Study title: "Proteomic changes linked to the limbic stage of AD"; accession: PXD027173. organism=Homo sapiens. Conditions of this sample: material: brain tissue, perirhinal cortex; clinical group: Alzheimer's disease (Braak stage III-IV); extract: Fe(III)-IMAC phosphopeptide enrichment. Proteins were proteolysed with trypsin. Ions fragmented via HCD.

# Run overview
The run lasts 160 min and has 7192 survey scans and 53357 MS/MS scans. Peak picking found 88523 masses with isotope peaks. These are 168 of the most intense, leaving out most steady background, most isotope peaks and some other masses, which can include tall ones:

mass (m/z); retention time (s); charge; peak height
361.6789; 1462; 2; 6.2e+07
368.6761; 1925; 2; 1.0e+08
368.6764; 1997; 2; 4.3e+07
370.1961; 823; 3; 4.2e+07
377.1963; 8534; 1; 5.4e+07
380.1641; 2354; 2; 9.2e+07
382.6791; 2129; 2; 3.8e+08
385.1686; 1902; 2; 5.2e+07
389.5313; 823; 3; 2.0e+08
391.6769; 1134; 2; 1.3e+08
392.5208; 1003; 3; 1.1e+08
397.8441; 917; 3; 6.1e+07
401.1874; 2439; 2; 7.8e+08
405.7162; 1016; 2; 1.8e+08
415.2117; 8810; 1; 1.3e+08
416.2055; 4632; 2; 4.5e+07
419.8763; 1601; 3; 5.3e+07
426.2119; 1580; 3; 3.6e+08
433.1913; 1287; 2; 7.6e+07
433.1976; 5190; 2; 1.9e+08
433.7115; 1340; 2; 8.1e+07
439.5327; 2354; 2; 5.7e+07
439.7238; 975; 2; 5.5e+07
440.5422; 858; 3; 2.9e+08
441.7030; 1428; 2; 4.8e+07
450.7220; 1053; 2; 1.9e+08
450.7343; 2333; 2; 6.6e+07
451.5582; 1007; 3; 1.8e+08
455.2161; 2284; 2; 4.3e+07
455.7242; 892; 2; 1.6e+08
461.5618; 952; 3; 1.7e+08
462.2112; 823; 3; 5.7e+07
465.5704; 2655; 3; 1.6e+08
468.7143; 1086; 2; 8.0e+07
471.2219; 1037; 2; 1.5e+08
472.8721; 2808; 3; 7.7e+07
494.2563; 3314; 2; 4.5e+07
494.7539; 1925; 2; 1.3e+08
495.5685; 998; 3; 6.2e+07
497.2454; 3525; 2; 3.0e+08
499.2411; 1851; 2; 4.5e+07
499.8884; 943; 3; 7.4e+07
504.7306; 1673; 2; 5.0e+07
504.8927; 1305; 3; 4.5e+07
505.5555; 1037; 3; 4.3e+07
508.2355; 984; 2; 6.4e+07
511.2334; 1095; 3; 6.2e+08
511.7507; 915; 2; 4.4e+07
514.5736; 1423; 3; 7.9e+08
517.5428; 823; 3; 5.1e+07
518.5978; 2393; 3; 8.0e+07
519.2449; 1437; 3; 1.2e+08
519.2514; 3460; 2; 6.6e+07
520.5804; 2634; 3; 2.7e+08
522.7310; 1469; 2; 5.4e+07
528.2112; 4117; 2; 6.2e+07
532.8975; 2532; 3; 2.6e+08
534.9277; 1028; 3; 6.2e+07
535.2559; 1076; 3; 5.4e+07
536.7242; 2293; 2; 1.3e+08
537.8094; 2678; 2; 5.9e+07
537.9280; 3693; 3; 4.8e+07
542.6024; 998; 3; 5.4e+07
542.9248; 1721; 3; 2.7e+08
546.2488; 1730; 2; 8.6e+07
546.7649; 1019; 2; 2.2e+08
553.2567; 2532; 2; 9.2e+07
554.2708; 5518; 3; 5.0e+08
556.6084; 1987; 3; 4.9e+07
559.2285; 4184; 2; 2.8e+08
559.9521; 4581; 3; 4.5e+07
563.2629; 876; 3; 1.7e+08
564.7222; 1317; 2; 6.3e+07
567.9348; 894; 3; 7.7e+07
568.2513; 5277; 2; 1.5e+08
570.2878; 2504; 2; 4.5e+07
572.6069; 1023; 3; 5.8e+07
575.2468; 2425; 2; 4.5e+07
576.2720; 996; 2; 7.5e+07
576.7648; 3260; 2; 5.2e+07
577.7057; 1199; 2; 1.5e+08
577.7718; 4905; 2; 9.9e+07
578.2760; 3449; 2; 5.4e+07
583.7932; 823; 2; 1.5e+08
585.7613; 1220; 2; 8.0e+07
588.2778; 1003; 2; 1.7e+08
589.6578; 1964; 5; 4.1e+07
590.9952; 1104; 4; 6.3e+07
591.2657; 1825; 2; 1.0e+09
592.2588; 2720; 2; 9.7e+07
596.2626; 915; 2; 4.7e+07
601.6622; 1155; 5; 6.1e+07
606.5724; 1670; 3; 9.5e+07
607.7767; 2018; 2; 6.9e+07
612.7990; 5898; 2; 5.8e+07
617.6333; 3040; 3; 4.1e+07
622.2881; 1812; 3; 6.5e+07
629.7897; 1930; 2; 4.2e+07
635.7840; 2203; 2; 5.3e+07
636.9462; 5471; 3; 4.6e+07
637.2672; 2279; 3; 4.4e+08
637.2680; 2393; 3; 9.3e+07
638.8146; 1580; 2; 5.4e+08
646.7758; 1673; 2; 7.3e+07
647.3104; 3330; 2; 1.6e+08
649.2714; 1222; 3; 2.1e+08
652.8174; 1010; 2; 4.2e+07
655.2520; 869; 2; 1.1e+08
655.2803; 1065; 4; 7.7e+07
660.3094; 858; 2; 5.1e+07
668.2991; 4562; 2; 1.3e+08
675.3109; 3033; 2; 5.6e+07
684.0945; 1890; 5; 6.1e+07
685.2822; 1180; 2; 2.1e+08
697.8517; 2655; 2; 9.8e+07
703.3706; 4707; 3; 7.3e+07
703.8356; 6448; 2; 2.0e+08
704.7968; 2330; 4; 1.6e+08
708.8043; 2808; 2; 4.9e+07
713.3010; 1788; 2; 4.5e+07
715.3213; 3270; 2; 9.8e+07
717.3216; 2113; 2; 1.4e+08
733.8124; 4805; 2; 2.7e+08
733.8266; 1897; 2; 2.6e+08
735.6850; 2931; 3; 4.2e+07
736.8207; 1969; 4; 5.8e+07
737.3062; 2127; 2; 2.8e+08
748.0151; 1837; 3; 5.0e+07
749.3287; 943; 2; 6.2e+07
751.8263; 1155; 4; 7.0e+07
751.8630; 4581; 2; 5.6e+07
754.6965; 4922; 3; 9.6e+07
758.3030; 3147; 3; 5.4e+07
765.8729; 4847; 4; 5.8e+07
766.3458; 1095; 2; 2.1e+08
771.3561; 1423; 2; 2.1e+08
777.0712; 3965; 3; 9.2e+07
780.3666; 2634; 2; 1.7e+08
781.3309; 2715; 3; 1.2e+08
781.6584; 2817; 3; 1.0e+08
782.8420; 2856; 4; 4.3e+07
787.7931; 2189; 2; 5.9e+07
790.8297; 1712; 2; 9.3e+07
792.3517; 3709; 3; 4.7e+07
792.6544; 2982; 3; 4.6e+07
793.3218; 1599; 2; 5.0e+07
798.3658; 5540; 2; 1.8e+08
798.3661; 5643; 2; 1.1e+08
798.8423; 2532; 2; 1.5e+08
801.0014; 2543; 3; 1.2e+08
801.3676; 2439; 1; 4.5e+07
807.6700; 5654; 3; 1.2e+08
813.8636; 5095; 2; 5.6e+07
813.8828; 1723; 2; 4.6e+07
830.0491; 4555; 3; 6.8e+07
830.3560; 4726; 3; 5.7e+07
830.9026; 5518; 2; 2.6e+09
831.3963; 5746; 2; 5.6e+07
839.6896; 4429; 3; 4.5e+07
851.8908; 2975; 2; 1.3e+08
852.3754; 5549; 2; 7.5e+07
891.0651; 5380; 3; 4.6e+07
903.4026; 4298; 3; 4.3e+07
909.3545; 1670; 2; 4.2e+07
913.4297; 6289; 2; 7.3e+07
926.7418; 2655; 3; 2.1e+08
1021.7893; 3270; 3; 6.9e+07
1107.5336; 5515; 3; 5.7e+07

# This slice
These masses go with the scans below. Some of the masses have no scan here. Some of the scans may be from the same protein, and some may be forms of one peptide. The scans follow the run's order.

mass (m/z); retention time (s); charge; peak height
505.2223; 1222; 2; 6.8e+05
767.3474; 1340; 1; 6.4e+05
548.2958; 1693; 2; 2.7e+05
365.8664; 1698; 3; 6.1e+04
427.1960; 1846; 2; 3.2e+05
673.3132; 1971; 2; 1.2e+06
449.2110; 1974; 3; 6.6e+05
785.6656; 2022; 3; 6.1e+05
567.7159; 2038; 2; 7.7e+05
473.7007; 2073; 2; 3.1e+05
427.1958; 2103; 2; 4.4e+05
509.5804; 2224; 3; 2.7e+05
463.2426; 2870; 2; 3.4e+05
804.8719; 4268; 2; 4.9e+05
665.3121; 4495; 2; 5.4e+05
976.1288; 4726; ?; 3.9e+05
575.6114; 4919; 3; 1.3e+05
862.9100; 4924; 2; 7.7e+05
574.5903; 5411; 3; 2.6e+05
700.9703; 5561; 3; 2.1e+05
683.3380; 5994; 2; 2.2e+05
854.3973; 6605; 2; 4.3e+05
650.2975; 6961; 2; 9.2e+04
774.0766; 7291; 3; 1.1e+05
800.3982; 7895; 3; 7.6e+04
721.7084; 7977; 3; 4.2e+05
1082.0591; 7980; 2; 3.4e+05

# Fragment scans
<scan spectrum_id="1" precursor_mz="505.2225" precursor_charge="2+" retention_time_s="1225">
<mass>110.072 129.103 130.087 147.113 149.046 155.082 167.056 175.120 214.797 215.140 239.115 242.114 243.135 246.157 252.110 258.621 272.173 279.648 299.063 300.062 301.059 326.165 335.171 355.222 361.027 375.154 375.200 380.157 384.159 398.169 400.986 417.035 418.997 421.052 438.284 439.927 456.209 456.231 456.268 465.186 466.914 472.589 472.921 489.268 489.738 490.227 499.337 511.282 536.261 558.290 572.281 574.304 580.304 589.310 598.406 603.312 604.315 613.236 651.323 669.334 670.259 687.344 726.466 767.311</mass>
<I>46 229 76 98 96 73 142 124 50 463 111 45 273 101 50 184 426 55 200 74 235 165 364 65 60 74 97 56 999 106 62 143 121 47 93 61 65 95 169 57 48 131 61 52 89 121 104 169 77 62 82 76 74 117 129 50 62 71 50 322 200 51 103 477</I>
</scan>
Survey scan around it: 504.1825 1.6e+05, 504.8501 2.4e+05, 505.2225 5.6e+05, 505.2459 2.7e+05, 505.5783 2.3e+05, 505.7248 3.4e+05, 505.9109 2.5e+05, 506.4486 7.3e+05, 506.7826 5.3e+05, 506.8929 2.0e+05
Peak identities: 175.120 = y1, 272.173 = y2, 613.236 = y5, 670.259 = y6, 767.311 = y7, 384.159 = y7(2+), 243.135 = b2, 572.281 = y6-98, 669.334 = y7-98, 335.171 = y7-98(2+), 375.154 = y7-18(2+), 215.140 = a2, 456.231 = p-98(2+), 155.082 = PG internal, 242.114 = PGS internal
Likeliest peptide: IEPGSSS(+79.97)PR
Confidence: 85%
Other possibilities: IEPGS(+79.97)SSPR (5%); IEPGSS(+79.97)SPR (5%)
Too few site-determining ions to place the modification firmly.

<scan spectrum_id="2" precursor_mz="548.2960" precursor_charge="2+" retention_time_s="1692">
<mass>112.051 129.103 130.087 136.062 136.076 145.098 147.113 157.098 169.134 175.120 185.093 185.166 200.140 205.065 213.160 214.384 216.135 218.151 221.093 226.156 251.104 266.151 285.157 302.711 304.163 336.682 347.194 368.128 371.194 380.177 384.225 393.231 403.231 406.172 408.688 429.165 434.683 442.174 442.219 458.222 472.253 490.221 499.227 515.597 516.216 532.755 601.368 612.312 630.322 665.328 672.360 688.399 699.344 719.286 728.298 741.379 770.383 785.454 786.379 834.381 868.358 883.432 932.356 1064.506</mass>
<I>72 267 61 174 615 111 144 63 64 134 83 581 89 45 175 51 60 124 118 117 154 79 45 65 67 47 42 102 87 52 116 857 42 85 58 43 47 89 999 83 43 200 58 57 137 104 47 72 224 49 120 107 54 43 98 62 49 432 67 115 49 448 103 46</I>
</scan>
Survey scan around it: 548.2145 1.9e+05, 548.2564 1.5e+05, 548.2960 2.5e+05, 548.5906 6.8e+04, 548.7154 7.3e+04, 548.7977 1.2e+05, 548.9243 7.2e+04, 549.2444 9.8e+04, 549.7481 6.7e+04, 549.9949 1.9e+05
Peak identities: 147.113 = y1, 612.312 = y5, 699.344 = y6, 786.379 = y7, 883.432 = y8, 442.219 = y8(2+), 213.160 = b2, 129.103 = y1-18, 130.087 = y1-17, 601.368 = y6-98, 688.399 = y7-98, 785.454 = y8-98, 393.231 = y8-98(2+), 185.166 = a2, 157.098 = PS-28 internal, 185.093 = PS internal
Likeliest peptide: VIPSSGS(+79.97)KLK
Confidence: 85%
Other possibilities: VIPSS(+79.97)GSKLK (10%)
Too few site-determining ions to place the modification firmly.

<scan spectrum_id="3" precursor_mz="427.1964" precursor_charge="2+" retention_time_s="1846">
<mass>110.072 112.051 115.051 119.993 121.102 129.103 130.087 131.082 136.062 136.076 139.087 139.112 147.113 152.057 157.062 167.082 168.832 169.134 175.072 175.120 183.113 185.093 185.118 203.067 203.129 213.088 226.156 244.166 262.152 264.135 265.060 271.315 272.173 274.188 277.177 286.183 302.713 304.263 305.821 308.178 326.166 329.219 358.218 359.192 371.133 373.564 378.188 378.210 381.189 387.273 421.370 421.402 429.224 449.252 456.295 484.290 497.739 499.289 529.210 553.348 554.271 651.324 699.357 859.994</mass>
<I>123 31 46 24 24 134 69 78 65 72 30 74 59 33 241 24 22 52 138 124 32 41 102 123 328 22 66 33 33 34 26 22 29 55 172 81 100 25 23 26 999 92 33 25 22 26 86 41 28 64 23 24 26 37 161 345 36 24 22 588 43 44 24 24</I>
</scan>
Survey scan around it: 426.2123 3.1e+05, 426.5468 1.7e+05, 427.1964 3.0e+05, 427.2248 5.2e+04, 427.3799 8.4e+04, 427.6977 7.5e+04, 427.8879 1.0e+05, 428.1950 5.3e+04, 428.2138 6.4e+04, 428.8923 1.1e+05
Peak identities: 175.120 = y1, 274.188 = y2, 387.273 = y3, 554.271 = y4, 651.324 = y5, 326.166 = y5(2+), 203.067 = b2, 456.295 = y4-98, 553.348 = y5-98, 277.177 = y5-98(2+), 175.072 = a2, 378.210 = p-98(2+), 185.093 = DP-28 internal, 213.088 = DP internal, 265.060 = PS(+79.97) internal
Likeliest peptide: SDPS(+79.97)IVR
Confidence: 99%

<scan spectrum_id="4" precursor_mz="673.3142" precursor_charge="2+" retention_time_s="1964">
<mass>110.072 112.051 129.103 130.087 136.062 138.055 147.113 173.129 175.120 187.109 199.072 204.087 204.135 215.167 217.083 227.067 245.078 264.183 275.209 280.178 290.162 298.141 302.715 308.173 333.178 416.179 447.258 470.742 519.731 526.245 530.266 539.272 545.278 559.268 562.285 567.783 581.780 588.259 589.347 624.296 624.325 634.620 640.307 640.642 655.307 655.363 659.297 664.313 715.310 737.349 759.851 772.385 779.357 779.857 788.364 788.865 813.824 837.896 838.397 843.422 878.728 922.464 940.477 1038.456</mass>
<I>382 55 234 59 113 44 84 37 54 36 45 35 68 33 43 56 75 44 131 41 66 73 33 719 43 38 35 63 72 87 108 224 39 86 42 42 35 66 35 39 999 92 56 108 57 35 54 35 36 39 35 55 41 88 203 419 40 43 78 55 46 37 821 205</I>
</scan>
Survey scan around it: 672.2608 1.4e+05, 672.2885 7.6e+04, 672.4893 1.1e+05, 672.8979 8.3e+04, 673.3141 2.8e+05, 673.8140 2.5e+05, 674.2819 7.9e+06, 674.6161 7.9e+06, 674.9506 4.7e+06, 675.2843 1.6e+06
Peak identities: 147.113 = y1, 204.135 = y2, 333.178 = y3, 1038.456 = y9, 519.731 = y9(2+), 588.259 = y10(2+), 308.173 = b3, 589.347 = b6, 129.103 = y1-18, 130.087 = y1-17, 187.109 = y2-17, 659.297 = y6-98, 772.385 = y7-98, 843.422 = y8-98, 940.477 = y9-98, 470.742 = y9-98(2+), 539.272 = y10-98(2+), 567.783 = y11-98(2+), 290.162 = b3-18, 280.178 = a3, 624.325 = p-98(2+), 664.313 = p-18(2+), 110.072 = imm H
Likeliest peptide: LGHPALS(+79.97)QEEGK
Confidence: 99%

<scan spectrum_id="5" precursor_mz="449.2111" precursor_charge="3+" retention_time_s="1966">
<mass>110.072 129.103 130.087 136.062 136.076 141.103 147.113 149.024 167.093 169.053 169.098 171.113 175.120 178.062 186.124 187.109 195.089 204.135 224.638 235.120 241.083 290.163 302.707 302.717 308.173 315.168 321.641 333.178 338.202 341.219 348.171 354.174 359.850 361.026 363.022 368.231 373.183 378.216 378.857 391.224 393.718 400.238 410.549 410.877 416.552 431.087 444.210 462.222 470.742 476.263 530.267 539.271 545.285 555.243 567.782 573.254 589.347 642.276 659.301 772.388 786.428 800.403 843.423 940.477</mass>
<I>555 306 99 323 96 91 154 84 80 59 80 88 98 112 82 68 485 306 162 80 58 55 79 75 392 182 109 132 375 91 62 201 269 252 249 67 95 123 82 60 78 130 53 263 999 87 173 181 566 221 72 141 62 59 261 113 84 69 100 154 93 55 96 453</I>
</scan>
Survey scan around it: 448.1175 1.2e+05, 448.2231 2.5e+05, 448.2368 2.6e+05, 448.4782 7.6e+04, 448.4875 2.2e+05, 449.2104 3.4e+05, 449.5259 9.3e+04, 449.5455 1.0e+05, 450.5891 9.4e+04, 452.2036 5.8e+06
The same neutral mass as scan 4, in a different charge state and at about the same time. Shared peaks include that scan's b3, b6, y1, y2 and y3.
Peak identities: 147.113 = y1, 204.135 = y2, 333.178 = y3, 167.093 = y3(2+), 462.222 = y4, 171.113 = b2, 308.173 = b3, 476.263 = b5, 589.347 = b6, 129.103 = y1-18, 130.087 = y1-17, 186.124 = y2-18, 187.109 = y2-17, 315.168 = y3-18, 444.210 = y4-18, 573.254 = y5-17, 659.301 = y6-98, 772.388 = y7-98, 843.423 = y8-98, 940.477 = y9-98, 470.742 = y9-98(2+), 539.271 = y10-98(2+), 567.782 = y11-98(2+), 290.163 = b3-18, 786.428 = b8-98, 393.718 = b8-98(2+), 416.552 = p-98(3+), 141.103 = PA-28 internal, 169.098 = PA internal, 195.089 = GH internal, 235.120 = HP internal, 110.072 = imm H
Likeliest peptide: LGHPALS(+79.97)QEEGK
Confidence: 99%

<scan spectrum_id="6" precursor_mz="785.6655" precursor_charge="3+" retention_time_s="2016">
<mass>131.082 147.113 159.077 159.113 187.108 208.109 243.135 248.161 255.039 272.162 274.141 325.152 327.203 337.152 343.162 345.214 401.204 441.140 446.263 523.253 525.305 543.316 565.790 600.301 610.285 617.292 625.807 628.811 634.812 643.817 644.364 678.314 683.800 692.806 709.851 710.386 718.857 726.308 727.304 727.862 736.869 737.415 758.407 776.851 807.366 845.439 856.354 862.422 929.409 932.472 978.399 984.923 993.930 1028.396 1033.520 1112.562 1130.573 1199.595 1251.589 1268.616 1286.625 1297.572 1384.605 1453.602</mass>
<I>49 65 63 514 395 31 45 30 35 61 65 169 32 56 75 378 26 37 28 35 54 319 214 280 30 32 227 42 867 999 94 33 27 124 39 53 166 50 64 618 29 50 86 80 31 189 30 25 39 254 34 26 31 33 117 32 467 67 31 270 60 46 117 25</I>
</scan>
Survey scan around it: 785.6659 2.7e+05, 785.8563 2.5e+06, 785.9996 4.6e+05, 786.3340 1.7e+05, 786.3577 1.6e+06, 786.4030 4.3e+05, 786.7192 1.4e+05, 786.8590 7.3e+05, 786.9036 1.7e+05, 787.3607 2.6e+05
Peak identities: 147.113 = y1, 1453.602 = y13, 727.304 = y13(2+), 856.354 = y16(2+), 159.077 = b2, 272.162 = b3, 401.204 = b4, 678.314 = y13-98(2+), 807.366 = y16-98(2+), 131.082 = a2
Likeliest peptide: SALEDQGSNPSSSNSSQDS(+79.97)LHK
Confidence: 40%
Other possibilities: SALEDQGSNPSSSNSS(+79.97)QDSLHK (15%); SALEDQGSNPSSSNS(+79.97)SQDSLHK (15%); SALEDQGSNPSSS(+79.97)NSSQDSLHK (5%)
Too few site-determining ions to place the modification firmly.

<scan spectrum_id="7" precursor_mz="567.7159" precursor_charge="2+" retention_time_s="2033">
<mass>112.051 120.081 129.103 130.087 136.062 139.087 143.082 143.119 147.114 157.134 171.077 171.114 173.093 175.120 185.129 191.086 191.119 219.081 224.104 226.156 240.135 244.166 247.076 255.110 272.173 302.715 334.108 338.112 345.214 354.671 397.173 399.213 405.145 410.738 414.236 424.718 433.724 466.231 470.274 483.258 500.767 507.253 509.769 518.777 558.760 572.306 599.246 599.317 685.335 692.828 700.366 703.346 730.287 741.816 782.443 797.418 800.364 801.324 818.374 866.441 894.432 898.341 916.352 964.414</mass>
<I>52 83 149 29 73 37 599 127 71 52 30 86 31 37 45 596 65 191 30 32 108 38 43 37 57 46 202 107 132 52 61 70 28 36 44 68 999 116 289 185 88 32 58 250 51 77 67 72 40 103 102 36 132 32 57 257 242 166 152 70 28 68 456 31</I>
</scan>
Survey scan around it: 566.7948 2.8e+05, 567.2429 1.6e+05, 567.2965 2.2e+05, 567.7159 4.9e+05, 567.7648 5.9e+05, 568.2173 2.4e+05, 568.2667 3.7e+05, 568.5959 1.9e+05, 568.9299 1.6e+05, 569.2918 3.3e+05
Peak identities: 147.114 = y1, 345.214 = y3, 599.246 = y5, 730.287 = y6, 801.324 = y7, 916.352 = y8, 219.081 = b2, 334.108 = b3, 405.145 = b4, 129.103 = y1-18, 130.087 = y1-17, 414.236 = y4-98, 703.346 = y7-98, 818.374 = y8-98, 898.341 = y8-18, 191.086 = a2
Likeliest peptide: SMDAMSS(+79.97)PTK
Confidence: 95%
Other possibilities: SMDAMS(+79.97)SPTK (5%)
Too few site-determining ions to place the modification firmly.

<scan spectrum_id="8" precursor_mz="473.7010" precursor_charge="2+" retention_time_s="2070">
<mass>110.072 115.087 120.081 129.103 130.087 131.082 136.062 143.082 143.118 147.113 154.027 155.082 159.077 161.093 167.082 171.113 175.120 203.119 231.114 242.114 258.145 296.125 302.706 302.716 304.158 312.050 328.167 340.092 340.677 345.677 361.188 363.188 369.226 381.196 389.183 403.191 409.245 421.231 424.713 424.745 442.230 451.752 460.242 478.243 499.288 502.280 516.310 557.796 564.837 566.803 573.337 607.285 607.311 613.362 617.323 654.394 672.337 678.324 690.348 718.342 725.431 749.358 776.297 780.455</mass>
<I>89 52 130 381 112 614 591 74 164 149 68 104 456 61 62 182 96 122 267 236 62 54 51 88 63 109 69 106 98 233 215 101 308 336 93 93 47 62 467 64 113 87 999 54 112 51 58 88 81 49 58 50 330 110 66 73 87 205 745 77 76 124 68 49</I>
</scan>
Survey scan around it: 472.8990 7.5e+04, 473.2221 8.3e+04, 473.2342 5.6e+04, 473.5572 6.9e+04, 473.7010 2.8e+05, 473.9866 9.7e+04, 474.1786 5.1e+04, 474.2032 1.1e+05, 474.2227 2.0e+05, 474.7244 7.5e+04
Peak identities: 147.113 = y1, 363.188 = y3, 460.242 = y4, 607.311 = y5, 304.158 = y5(2+), 159.077 = b2, 340.092 = b3, 129.103 = y1-18, 130.087 = y1-17, 258.145 = y2-18, 442.230 = y4-18, 690.348 = y6-98, 345.677 = y6-98(2+), 381.196 = y7-98(2+), 242.114 = b3-98, 389.183 = b4-98, 131.082 = a2, 424.713 = p-98(2+), 120.081 = imm F
Likeliest peptide: SAT(+79.97)FPSEK
Confidence: 99%

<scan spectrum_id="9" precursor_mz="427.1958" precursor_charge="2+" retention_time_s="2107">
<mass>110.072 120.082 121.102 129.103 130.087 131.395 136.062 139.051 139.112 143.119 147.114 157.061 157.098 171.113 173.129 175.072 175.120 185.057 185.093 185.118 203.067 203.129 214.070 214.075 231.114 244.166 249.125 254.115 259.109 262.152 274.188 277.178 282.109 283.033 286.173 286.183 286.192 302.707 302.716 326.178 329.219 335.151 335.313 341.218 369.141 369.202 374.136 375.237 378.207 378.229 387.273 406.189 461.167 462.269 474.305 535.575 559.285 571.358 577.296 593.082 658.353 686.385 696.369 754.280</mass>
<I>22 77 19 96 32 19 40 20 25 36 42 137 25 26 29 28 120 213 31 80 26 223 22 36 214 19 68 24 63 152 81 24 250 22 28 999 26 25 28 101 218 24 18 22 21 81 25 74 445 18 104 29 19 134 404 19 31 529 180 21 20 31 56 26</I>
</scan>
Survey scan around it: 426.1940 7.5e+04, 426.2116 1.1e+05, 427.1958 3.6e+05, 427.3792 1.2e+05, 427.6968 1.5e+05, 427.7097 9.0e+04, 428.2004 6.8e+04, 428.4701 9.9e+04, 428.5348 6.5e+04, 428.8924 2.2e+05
The same precursor as scan 3, but 4 min later. A modification may sit on another residue here, which would move the fragments between the two sites. The peaks in common include scan 3's y1, y2 and y3.
Peak identities: 175.120 = y1, 274.188 = y2, 387.273 = y3, 474.305 = y4, 571.358 = y5, 286.183 = y5(2+), 686.385 = y6, 283.033 = b2, 277.178 = y5-18(2+), 185.057 = b2-98, 282.109 = b3-98, 369.141 = b4-98, 378.207 = p-98(2+), 157.098 = PS-28 internal, 185.093 = PS internal
Likeliest peptide: S(+79.97)DPSIVR
Confidence: 99%

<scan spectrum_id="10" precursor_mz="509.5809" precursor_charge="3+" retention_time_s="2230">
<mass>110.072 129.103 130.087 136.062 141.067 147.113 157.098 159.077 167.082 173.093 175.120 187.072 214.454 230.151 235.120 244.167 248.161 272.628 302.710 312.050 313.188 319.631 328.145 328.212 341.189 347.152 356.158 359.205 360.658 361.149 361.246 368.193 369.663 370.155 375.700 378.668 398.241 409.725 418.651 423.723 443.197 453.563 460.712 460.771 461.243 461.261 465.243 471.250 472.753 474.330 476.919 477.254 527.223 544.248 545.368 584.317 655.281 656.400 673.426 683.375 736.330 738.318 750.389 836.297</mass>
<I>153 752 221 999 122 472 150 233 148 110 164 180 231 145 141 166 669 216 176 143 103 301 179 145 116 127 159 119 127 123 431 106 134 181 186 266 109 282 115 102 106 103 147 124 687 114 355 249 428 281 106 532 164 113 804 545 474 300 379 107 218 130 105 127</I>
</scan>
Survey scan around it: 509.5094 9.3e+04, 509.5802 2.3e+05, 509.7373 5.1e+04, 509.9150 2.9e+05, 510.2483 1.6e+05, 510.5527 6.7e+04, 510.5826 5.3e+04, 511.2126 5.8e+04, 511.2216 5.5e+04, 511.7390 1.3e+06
Peak identities: 147.113 = y1, 248.161 = y2, 361.246 = y3, 474.330 = y4, 545.368 = y5, 673.426 = y6, 187.072 = b2, 129.103 = y1-18, 130.087 = y1-17, 230.151 = y2-18, 656.400 = y6-17, 328.212 = y6-18(2+), 527.223 = b5-98, 655.281 = b6-98, 328.145 = b6-98(2+), 836.297 = b7-18, 378.668 = b7-98(2+), 418.651 = b7-18(2+), 159.077 = a2, 476.919 = p-98(3+), 313.188 = QAI internal
Likeliest peptide: GERDS(+79.97)QTQAILTK
Confidence: 99%

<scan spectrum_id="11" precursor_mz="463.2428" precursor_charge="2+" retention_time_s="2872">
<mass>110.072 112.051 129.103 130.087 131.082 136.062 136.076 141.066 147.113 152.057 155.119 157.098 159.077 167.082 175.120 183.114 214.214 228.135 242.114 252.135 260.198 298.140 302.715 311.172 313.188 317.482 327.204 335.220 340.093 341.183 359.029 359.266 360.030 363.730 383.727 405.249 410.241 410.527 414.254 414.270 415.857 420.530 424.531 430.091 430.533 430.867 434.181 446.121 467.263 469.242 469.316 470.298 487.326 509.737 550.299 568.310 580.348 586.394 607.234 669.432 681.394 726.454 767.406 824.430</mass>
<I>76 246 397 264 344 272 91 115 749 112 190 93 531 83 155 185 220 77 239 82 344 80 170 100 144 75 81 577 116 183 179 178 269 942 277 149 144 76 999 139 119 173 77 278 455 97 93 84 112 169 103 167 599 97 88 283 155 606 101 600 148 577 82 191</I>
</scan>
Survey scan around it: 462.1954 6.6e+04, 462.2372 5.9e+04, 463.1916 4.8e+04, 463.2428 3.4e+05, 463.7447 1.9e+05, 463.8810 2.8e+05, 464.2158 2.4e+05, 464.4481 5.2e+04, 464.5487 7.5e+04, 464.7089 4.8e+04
Peak identities: 147.113 = y1, 260.198 = y2, 359.266 = y3, 487.326 = y4, 586.394 = y5, 767.406 = y6, 824.430 = y7, 159.077 = b2, 340.093 = b3, 129.103 = y1-18, 130.087 = y1-17, 469.316 = y4-18, 470.298 = y4-17, 669.432 = y6-98, 335.220 = y6-98(2+), 726.454 = y7-98, 363.730 = y7-98(2+), 141.066 = b2-18, 242.114 = b3-98, 341.183 = b4-98, 469.242 = b5-98, 568.310 = b6-98, 681.394 = b7-98, 131.082 = a2, 414.254 = p-98(2+), 228.135 = VQ internal, 327.204 = VQV internal
Likeliest peptide: TGT(+79.97)VQVLK
Confidence: 99%

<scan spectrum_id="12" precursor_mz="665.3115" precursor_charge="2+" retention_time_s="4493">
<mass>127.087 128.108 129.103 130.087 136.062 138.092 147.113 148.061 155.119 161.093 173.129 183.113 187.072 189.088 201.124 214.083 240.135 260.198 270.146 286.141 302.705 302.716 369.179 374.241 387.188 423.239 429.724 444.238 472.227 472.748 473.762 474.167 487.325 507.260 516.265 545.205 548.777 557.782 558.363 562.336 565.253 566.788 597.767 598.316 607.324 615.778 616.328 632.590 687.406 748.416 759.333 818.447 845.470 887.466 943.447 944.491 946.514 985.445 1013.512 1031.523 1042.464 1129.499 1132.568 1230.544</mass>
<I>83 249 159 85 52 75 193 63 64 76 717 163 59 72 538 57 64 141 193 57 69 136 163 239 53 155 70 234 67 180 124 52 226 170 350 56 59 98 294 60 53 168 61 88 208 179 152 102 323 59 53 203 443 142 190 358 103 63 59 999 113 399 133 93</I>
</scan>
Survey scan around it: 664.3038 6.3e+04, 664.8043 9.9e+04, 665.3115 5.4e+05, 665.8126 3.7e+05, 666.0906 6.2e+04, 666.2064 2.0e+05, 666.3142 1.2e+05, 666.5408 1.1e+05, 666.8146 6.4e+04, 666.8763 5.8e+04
Peak identities: 147.113 = y1, 260.198 = y2, 374.241 = y3, 487.325 = y4, 558.363 = y5, 687.406 = y6, 818.447 = y7, 985.445 = y8, 1042.464 = y9, 1129.499 = y10, 565.253 = y10(2+), 1230.544 = y11, 615.778 = y11(2+), 201.124 = b2, 129.103 = y1-18, 130.087 = y1-17, 887.466 = y8-98, 444.238 = y8-98(2+), 944.491 = y9-98, 472.748 = y9-98(2+), 1031.523 = y10-98, 516.265 = y10-98(2+), 1132.568 = y11-98, 566.788 = y11-98(2+), 183.113 = b2-18, 270.146 = b3-18, 173.129 = a2, 616.328 = p-98(2+), 161.093 = TS-28 internal, 189.088 = TS internal
Likeliest peptide: VTSGS(+79.97)MEALNLK
Confidence: 99%

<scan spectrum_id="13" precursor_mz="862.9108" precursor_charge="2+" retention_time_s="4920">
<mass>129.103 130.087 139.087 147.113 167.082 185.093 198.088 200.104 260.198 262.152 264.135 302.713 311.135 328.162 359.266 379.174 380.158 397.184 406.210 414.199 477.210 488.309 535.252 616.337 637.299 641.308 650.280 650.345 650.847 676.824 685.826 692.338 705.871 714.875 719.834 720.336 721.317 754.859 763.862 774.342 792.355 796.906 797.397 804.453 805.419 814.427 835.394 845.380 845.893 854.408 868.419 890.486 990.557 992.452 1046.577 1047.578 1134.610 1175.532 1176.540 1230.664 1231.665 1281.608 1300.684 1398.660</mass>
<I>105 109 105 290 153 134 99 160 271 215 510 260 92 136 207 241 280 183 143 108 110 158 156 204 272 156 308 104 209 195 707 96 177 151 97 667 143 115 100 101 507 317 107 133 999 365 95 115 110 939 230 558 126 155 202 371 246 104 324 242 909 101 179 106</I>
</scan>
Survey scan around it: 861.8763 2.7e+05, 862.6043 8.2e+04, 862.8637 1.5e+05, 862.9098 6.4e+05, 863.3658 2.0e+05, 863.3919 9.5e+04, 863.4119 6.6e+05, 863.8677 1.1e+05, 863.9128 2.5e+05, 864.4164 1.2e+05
Peak identities: 147.113 = y1, 260.198 = y2, 359.266 = y3, 488.309 = y4, 890.486 = y8, 1046.577 = y10, 1230.664 = y12, 200.104 = b2, 328.162 = b3, 129.103 = y1-18, 130.087 = y1-17, 650.345 = y13-98(2+), 311.135 = b3-17, 397.184 = b4-98
Likeliest peptide: QAQS(+79.97)PSGVSSEVEVLK
Confidence: 99%

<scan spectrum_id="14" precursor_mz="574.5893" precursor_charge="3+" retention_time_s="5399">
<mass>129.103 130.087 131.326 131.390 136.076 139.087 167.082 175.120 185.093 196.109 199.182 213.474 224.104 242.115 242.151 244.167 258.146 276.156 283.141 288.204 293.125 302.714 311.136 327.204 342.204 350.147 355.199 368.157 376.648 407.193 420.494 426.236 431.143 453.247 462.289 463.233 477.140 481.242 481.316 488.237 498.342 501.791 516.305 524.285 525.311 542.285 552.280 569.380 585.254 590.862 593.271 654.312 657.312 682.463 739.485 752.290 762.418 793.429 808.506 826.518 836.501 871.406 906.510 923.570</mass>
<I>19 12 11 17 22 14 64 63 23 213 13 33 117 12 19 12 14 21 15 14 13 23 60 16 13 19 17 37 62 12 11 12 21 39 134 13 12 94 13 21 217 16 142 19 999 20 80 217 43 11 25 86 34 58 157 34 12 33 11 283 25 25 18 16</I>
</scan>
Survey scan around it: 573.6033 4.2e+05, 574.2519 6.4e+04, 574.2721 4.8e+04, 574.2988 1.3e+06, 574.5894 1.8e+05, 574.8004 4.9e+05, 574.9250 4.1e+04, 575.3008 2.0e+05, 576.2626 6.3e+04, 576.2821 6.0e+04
Peak identities: 276.156 = y2, 488.237 = y4, 752.290 = y6, 376.648 = y6(2+), 342.204 = b3, 542.285 = b5, 657.312 = b6, 871.406 = b8, 129.103 = y1-18, 130.087 = y1-17, 258.146 = y2-18, 654.312 = y6-98, 199.182 = a2
Likeliest peptide: LLDAEDVDVPS(+79.97)PDEK
Confidence: 90%

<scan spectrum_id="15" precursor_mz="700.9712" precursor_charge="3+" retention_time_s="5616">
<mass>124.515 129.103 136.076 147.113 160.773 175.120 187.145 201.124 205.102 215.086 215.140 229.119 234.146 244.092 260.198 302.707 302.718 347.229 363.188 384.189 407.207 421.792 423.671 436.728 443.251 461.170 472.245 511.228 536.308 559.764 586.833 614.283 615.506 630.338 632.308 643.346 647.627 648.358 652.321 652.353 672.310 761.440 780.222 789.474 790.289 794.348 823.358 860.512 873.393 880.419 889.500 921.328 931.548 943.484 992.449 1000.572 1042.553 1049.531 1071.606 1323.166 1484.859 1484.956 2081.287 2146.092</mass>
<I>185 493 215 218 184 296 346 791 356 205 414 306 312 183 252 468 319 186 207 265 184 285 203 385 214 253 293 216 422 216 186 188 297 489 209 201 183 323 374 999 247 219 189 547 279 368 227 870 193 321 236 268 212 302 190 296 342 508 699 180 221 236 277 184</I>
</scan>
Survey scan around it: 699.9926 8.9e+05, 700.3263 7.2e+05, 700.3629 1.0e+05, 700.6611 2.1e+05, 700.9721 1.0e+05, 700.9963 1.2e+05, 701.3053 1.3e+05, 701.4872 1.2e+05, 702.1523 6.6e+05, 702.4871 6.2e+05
Peak identities: 147.113 = y1, 234.146 = y2, 363.188 = y3, 648.358 = y6, 761.440 = y7, 889.500 = y8, 1049.531 = y9, 790.289 = b7, 921.328 = b8, 461.170 = b8(2+), 129.103 = y1-18, 407.207 = b4-98, 244.092 = b4-18(2+), 823.358 = b8-98
Likeliest peptide: S(+79.97)HSLGNNMMC(+57.02)QLSVVESK
Confidence: 85%
Other possibilities: SHS(+79.97)LGNNMMC(+57.02)QLSVVESK (10%)
Too few site-determining ions to place the modification firmly.

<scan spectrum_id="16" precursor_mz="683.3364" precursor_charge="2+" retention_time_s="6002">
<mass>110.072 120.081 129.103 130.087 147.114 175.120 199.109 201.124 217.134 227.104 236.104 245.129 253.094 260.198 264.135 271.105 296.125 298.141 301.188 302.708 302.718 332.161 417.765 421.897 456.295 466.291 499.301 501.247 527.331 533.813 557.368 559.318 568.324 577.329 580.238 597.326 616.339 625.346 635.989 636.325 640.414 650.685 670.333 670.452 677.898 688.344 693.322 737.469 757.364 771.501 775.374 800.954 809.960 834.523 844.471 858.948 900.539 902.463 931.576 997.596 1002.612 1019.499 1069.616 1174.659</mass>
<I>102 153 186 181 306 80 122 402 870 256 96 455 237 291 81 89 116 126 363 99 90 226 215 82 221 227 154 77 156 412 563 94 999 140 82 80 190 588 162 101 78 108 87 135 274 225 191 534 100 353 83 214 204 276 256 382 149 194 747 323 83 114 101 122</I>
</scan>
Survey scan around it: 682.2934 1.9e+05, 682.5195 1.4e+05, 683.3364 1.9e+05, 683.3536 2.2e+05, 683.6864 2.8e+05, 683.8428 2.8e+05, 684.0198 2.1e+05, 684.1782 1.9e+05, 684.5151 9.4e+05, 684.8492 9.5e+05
Peak identities: 147.114 = y1, 260.198 = y2, 557.368 = y5, 670.452 = y6, 771.501 = y7, 900.539 = y8, 997.596 = y9, 499.301 = y9(2+), 129.103 = y1-18, 130.087 = y1-17, 533.813 = y10-98(2+), 577.329 = y11-98(2+), 271.105 = b4-98
Likeliest peptide: GGSS(+79.97)PETLPSLLK
Confidence: 95%

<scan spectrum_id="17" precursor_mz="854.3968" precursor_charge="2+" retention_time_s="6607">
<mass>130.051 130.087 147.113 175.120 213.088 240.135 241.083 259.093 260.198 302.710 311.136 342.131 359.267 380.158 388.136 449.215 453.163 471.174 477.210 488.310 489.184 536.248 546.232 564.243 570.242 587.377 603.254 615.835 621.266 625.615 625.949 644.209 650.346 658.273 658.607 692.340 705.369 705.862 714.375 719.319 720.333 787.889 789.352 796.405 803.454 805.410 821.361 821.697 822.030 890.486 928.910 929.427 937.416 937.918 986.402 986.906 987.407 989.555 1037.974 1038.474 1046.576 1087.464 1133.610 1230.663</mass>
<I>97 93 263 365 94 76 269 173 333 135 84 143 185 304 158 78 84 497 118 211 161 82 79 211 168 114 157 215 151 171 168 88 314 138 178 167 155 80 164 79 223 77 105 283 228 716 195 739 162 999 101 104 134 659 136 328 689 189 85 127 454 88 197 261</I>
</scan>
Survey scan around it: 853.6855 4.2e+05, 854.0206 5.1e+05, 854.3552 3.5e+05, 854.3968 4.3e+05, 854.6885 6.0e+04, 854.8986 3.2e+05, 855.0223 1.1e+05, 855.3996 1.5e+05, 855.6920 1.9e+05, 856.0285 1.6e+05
Relative to scan 13, the neutral mass is about 17.03 Da lighter. Shared peaks include that scan's y1, y2, y3, y4, y8, y10 and y12. Shifted by that mass: that scan's b3 to 311.136.
Peak identities: 147.113 = y1, 260.198 = y2, 359.267 = y3, 488.310 = y4, 587.377 = y5, 803.454 = y7, 890.486 = y8, 989.555 = y9, 1046.576 = y10, 1133.610 = y11, 1230.663 = y12, 615.835 = y12(2+), 311.136 = b3, 130.087 = y1-17, 650.346 = y13-98(2+), 714.375 = y14-98(2+), 380.158 = b4-98, 477.210 = b5-98, 564.243 = b6-98, 644.209 = b6-18, 621.266 = b7-98, 720.333 = b8-98, 805.410 = p-98(2+)
Likeliest peptide: (-17.03)-QAQS(+79.97)PSGVSSEVEVLK
Confidence: 99%

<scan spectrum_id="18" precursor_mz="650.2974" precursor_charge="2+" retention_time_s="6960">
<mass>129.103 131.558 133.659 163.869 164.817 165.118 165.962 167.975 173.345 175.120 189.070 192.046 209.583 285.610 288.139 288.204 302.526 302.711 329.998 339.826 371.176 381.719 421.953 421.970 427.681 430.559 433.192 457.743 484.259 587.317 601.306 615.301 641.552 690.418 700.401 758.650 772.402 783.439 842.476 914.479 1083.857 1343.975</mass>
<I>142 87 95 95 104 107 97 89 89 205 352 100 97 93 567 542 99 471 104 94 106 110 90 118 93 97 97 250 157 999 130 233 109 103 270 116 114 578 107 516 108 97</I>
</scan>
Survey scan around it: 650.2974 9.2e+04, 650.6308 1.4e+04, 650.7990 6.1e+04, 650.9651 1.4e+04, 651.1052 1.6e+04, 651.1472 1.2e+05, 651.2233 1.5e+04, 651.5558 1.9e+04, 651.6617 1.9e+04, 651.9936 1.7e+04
Peak identities: 175.120 = y1, 288.204 = y2, 587.317 = y5, 700.401 = y6, 189.070 = b2, 288.139 = b3, 783.439 = y7-98, 914.479 = y8-98, 457.743 = y8-98(2+), 615.301 = b6-98, 601.306 = p-98(2+)
Likeliest peptide: MGVMT(+79.97)LPSDLR
Confidence: 99%

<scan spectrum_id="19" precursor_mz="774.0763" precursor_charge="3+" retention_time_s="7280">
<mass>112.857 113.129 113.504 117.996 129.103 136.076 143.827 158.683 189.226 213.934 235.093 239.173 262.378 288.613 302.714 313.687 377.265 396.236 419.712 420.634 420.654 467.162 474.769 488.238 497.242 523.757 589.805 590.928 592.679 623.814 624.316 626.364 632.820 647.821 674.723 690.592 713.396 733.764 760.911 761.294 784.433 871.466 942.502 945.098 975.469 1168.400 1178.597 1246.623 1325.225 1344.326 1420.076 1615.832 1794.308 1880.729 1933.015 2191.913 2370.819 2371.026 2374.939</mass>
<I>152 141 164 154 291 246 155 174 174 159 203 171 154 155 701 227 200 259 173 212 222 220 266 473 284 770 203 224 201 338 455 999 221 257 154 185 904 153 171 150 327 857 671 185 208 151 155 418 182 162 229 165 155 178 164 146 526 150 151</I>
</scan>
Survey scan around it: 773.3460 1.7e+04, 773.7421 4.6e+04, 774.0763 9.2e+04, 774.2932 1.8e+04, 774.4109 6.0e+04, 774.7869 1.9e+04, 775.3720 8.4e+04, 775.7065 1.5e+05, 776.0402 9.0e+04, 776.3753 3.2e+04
Peak identities: 626.364 = y6, 313.687 = y6(2+), 713.396 = y7, 784.433 = y8, 871.466 = y9, 942.502 = y10, 497.242 = b9(2+), 632.820 = b12(2+), 396.236 = b4-98, 975.469 = b9-18, 488.238 = b9-18(2+), 523.757 = b10-18(2+), 1246.623 = b12-18, 623.814 = b12-18(2+), 624.316 = b12-18(2+) isotope
Likeliest peptide: RGS(+79.97)IPTSLTALSLASASPPLSGR picked at isotope +1
Confidence: 65%
Other possibilities: RGSIPTS(+79.97)LTALSLASASPPLSGR picked at isotope +1 (15%); RGSIPT(+79.97)SLTALSLASASPPLSGR picked at isotope +1 (5%)
Too few site-determining ions to place the modification firmly.

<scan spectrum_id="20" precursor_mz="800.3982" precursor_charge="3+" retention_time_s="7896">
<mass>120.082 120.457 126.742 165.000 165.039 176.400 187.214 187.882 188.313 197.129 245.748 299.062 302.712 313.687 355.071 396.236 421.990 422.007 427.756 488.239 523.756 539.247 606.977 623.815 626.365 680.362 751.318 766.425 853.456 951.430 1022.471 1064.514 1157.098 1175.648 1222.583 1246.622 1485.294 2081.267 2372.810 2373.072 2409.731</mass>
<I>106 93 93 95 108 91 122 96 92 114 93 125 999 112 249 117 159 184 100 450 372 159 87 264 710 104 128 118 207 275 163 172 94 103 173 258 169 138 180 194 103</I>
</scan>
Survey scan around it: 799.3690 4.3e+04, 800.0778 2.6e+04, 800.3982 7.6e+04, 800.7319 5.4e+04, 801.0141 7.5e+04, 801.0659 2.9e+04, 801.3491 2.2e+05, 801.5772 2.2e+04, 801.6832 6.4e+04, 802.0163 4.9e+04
Peak identities: 626.365 = y6, 313.687 = y6(2+), 951.430 = y9, 1022.471 = y10, 1222.583 = y12, 1064.514 = b10, 766.425 = y8-98, 853.456 = y9-98, 396.236 = b4-98, 488.239 = b9-18(2+), 523.756 = b10-18(2+), 1246.622 = b12-18, 623.815 = b12-18(2+), 680.362 = b13-18(2+)
Likeliest peptide: RGS(+79.97)IPTSLTALSLASAS(+79.97)PPLSGR
Confidence: 45%
Other possibilities: RGSIPTS(+79.97)LTALSLASAS(+79.97)PPLSGR (25%); RGSIPT(+79.97)SLTALSLASAS(+79.97)PPLSGR (10%); RGSIPTSLT(+79.97)ALSLASAS(+79.97)PPLSGR (10%)
Too few site-determining ions to place the modification firmly.

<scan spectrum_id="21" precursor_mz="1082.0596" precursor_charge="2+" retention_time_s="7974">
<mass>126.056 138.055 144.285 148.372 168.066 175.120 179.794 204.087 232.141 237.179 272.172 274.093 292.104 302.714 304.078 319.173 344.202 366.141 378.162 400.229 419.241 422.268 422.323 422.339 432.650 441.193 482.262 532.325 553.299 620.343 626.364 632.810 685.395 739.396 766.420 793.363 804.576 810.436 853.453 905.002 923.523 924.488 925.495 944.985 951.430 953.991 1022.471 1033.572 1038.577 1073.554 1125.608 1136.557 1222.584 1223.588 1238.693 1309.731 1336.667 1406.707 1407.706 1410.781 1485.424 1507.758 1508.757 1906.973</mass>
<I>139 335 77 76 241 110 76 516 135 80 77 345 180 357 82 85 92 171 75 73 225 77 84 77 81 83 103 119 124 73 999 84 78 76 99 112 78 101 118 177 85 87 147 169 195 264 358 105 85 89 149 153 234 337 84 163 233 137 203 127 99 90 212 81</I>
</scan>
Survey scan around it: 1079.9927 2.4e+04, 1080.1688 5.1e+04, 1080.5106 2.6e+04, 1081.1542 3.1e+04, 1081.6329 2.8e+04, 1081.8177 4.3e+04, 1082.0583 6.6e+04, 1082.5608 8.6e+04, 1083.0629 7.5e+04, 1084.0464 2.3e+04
Peak identities: 175.120 = y1, 232.141 = y2, 319.173 = y3, 626.364 = y6, 793.363 = y7, 951.430 = y9, 1022.471 = y10, 1222.584 = y12, 1406.707 = y14, 1507.758 = y15, 766.420 = y8-98, 853.453 = y9-98, 924.488 = y10-98, 944.985 = y19-17(2+), 739.396 = b8-18, 810.436 = b9-18, 923.523 = b10-18, 1073.554 = p-17(2+), 1223.588 = y12 isotope, 1407.706 = y14 isotope
Likeliest peptide: GSIPTSLTALSLASAS(+79.97)PPLSGR
Confidence: 99%

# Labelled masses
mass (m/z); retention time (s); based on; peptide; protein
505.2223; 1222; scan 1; IEPGSSS(+79.97)PR (site uncertain); RALGPS1
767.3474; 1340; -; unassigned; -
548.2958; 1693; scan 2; VIPSSGS(+79.97)KLK (site uncertain); MACF1
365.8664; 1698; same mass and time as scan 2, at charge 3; VIPSSGS(+79.97)KLK (site uncertain); MACF1
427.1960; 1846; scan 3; SDPS(+79.97)IVR; HPCA (or a close relative)
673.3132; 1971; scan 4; LGHPALS(+79.97)QEEGK; PPFIA4
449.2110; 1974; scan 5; LGHPALS(+79.97)QEEGK; PPFIA4
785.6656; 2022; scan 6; SALEDQGSNPSSSNSSQDS(+79.97)LHK (only a guess); PPFIA4, if the peptide is right
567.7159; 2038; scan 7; SMDAMSS(+79.97)PTK (site uncertain); MACF1
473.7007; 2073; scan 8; SAT(+79.97)FPSEK; RALGPS1
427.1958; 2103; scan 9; S(+79.97)DPSIVR; HPCA (or a close relative)
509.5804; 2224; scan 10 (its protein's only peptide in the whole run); GERDS(+79.97)QTQAILTK; GPS1 (rests on one peptide)
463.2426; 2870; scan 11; TGT(+79.97)VQVLK; MACF1
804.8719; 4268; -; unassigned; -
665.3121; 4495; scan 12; VTSGS(+79.97)MEALNLK; PPFIA4
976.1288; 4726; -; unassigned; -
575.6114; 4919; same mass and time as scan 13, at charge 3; QAQS(+79.97)PSGVSSEVEVLK; PPFIA4 (or a close relative)
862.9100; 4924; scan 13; QAQS(+79.97)PSGVSSEVEVLK; PPFIA4 (or a close relative)
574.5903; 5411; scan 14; LLDAEDVDVPS(+79.97)PDEK; MACF1
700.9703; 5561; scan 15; S(+79.97)HSLGNNMMC(+57.02)QLSVVESK (site uncertain); RALGPS1
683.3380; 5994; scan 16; GGSS(+79.97)PETLPSLLK; MACF1
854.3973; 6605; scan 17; (-17.03)-QAQS(+79.97)PSGVSSEVEVLK; PPFIA4 (or a close relative)
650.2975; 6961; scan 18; MGVMT(+79.97)LPSDLR; PPFIA4 (or a close relative)
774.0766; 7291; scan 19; RGS(+79.97)IPTSLTALSLASASPPLSGR picked at isotope +1 (site uncertain); PPFIA4
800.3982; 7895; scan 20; RGS(+79.97)IPTSLTALSLASAS(+79.97)PPLSGR (site uncertain); PPFIA4
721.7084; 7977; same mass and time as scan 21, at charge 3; GSIPTSLTALSLASAS(+79.97)PPLSGR; PPFIA4
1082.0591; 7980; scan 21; GSIPTSLTALSLASAS(+79.97)PPLSGR; PPFIA4

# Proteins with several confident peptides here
- Scans 1, 8 and 15: 3 peptides of Ras-specific guanine nucleotide-releasing factor RalGPS1 (RALGPS1, Q5JS13). These scans cover residues 286-294 and 340-365 of its 557 residues.
- Scans 2, 7, 11, 14 and 16: 5 peptides of Microtubule-actin cross-linking factor 1, isoforms 1/2/3/4/5 (MACF1, Q9UPN3). These scans cover residues 270-284, 3911-3923, 4490-4499, 6715-6722 and 7261-7270 of its 7388 residues.
- Scans 4, 5, 12, 13, 17, 18, 19, 20 and 21: 6 peptides of Liprin-alpha-4 (PPFIA4, O75335). These scans cover residues 137-152, 608-619, 624-646, 663-673 and 713-724 of its 1185 residues. 2 of the peptides could also come from a close relative. Scan 6 may belong here too.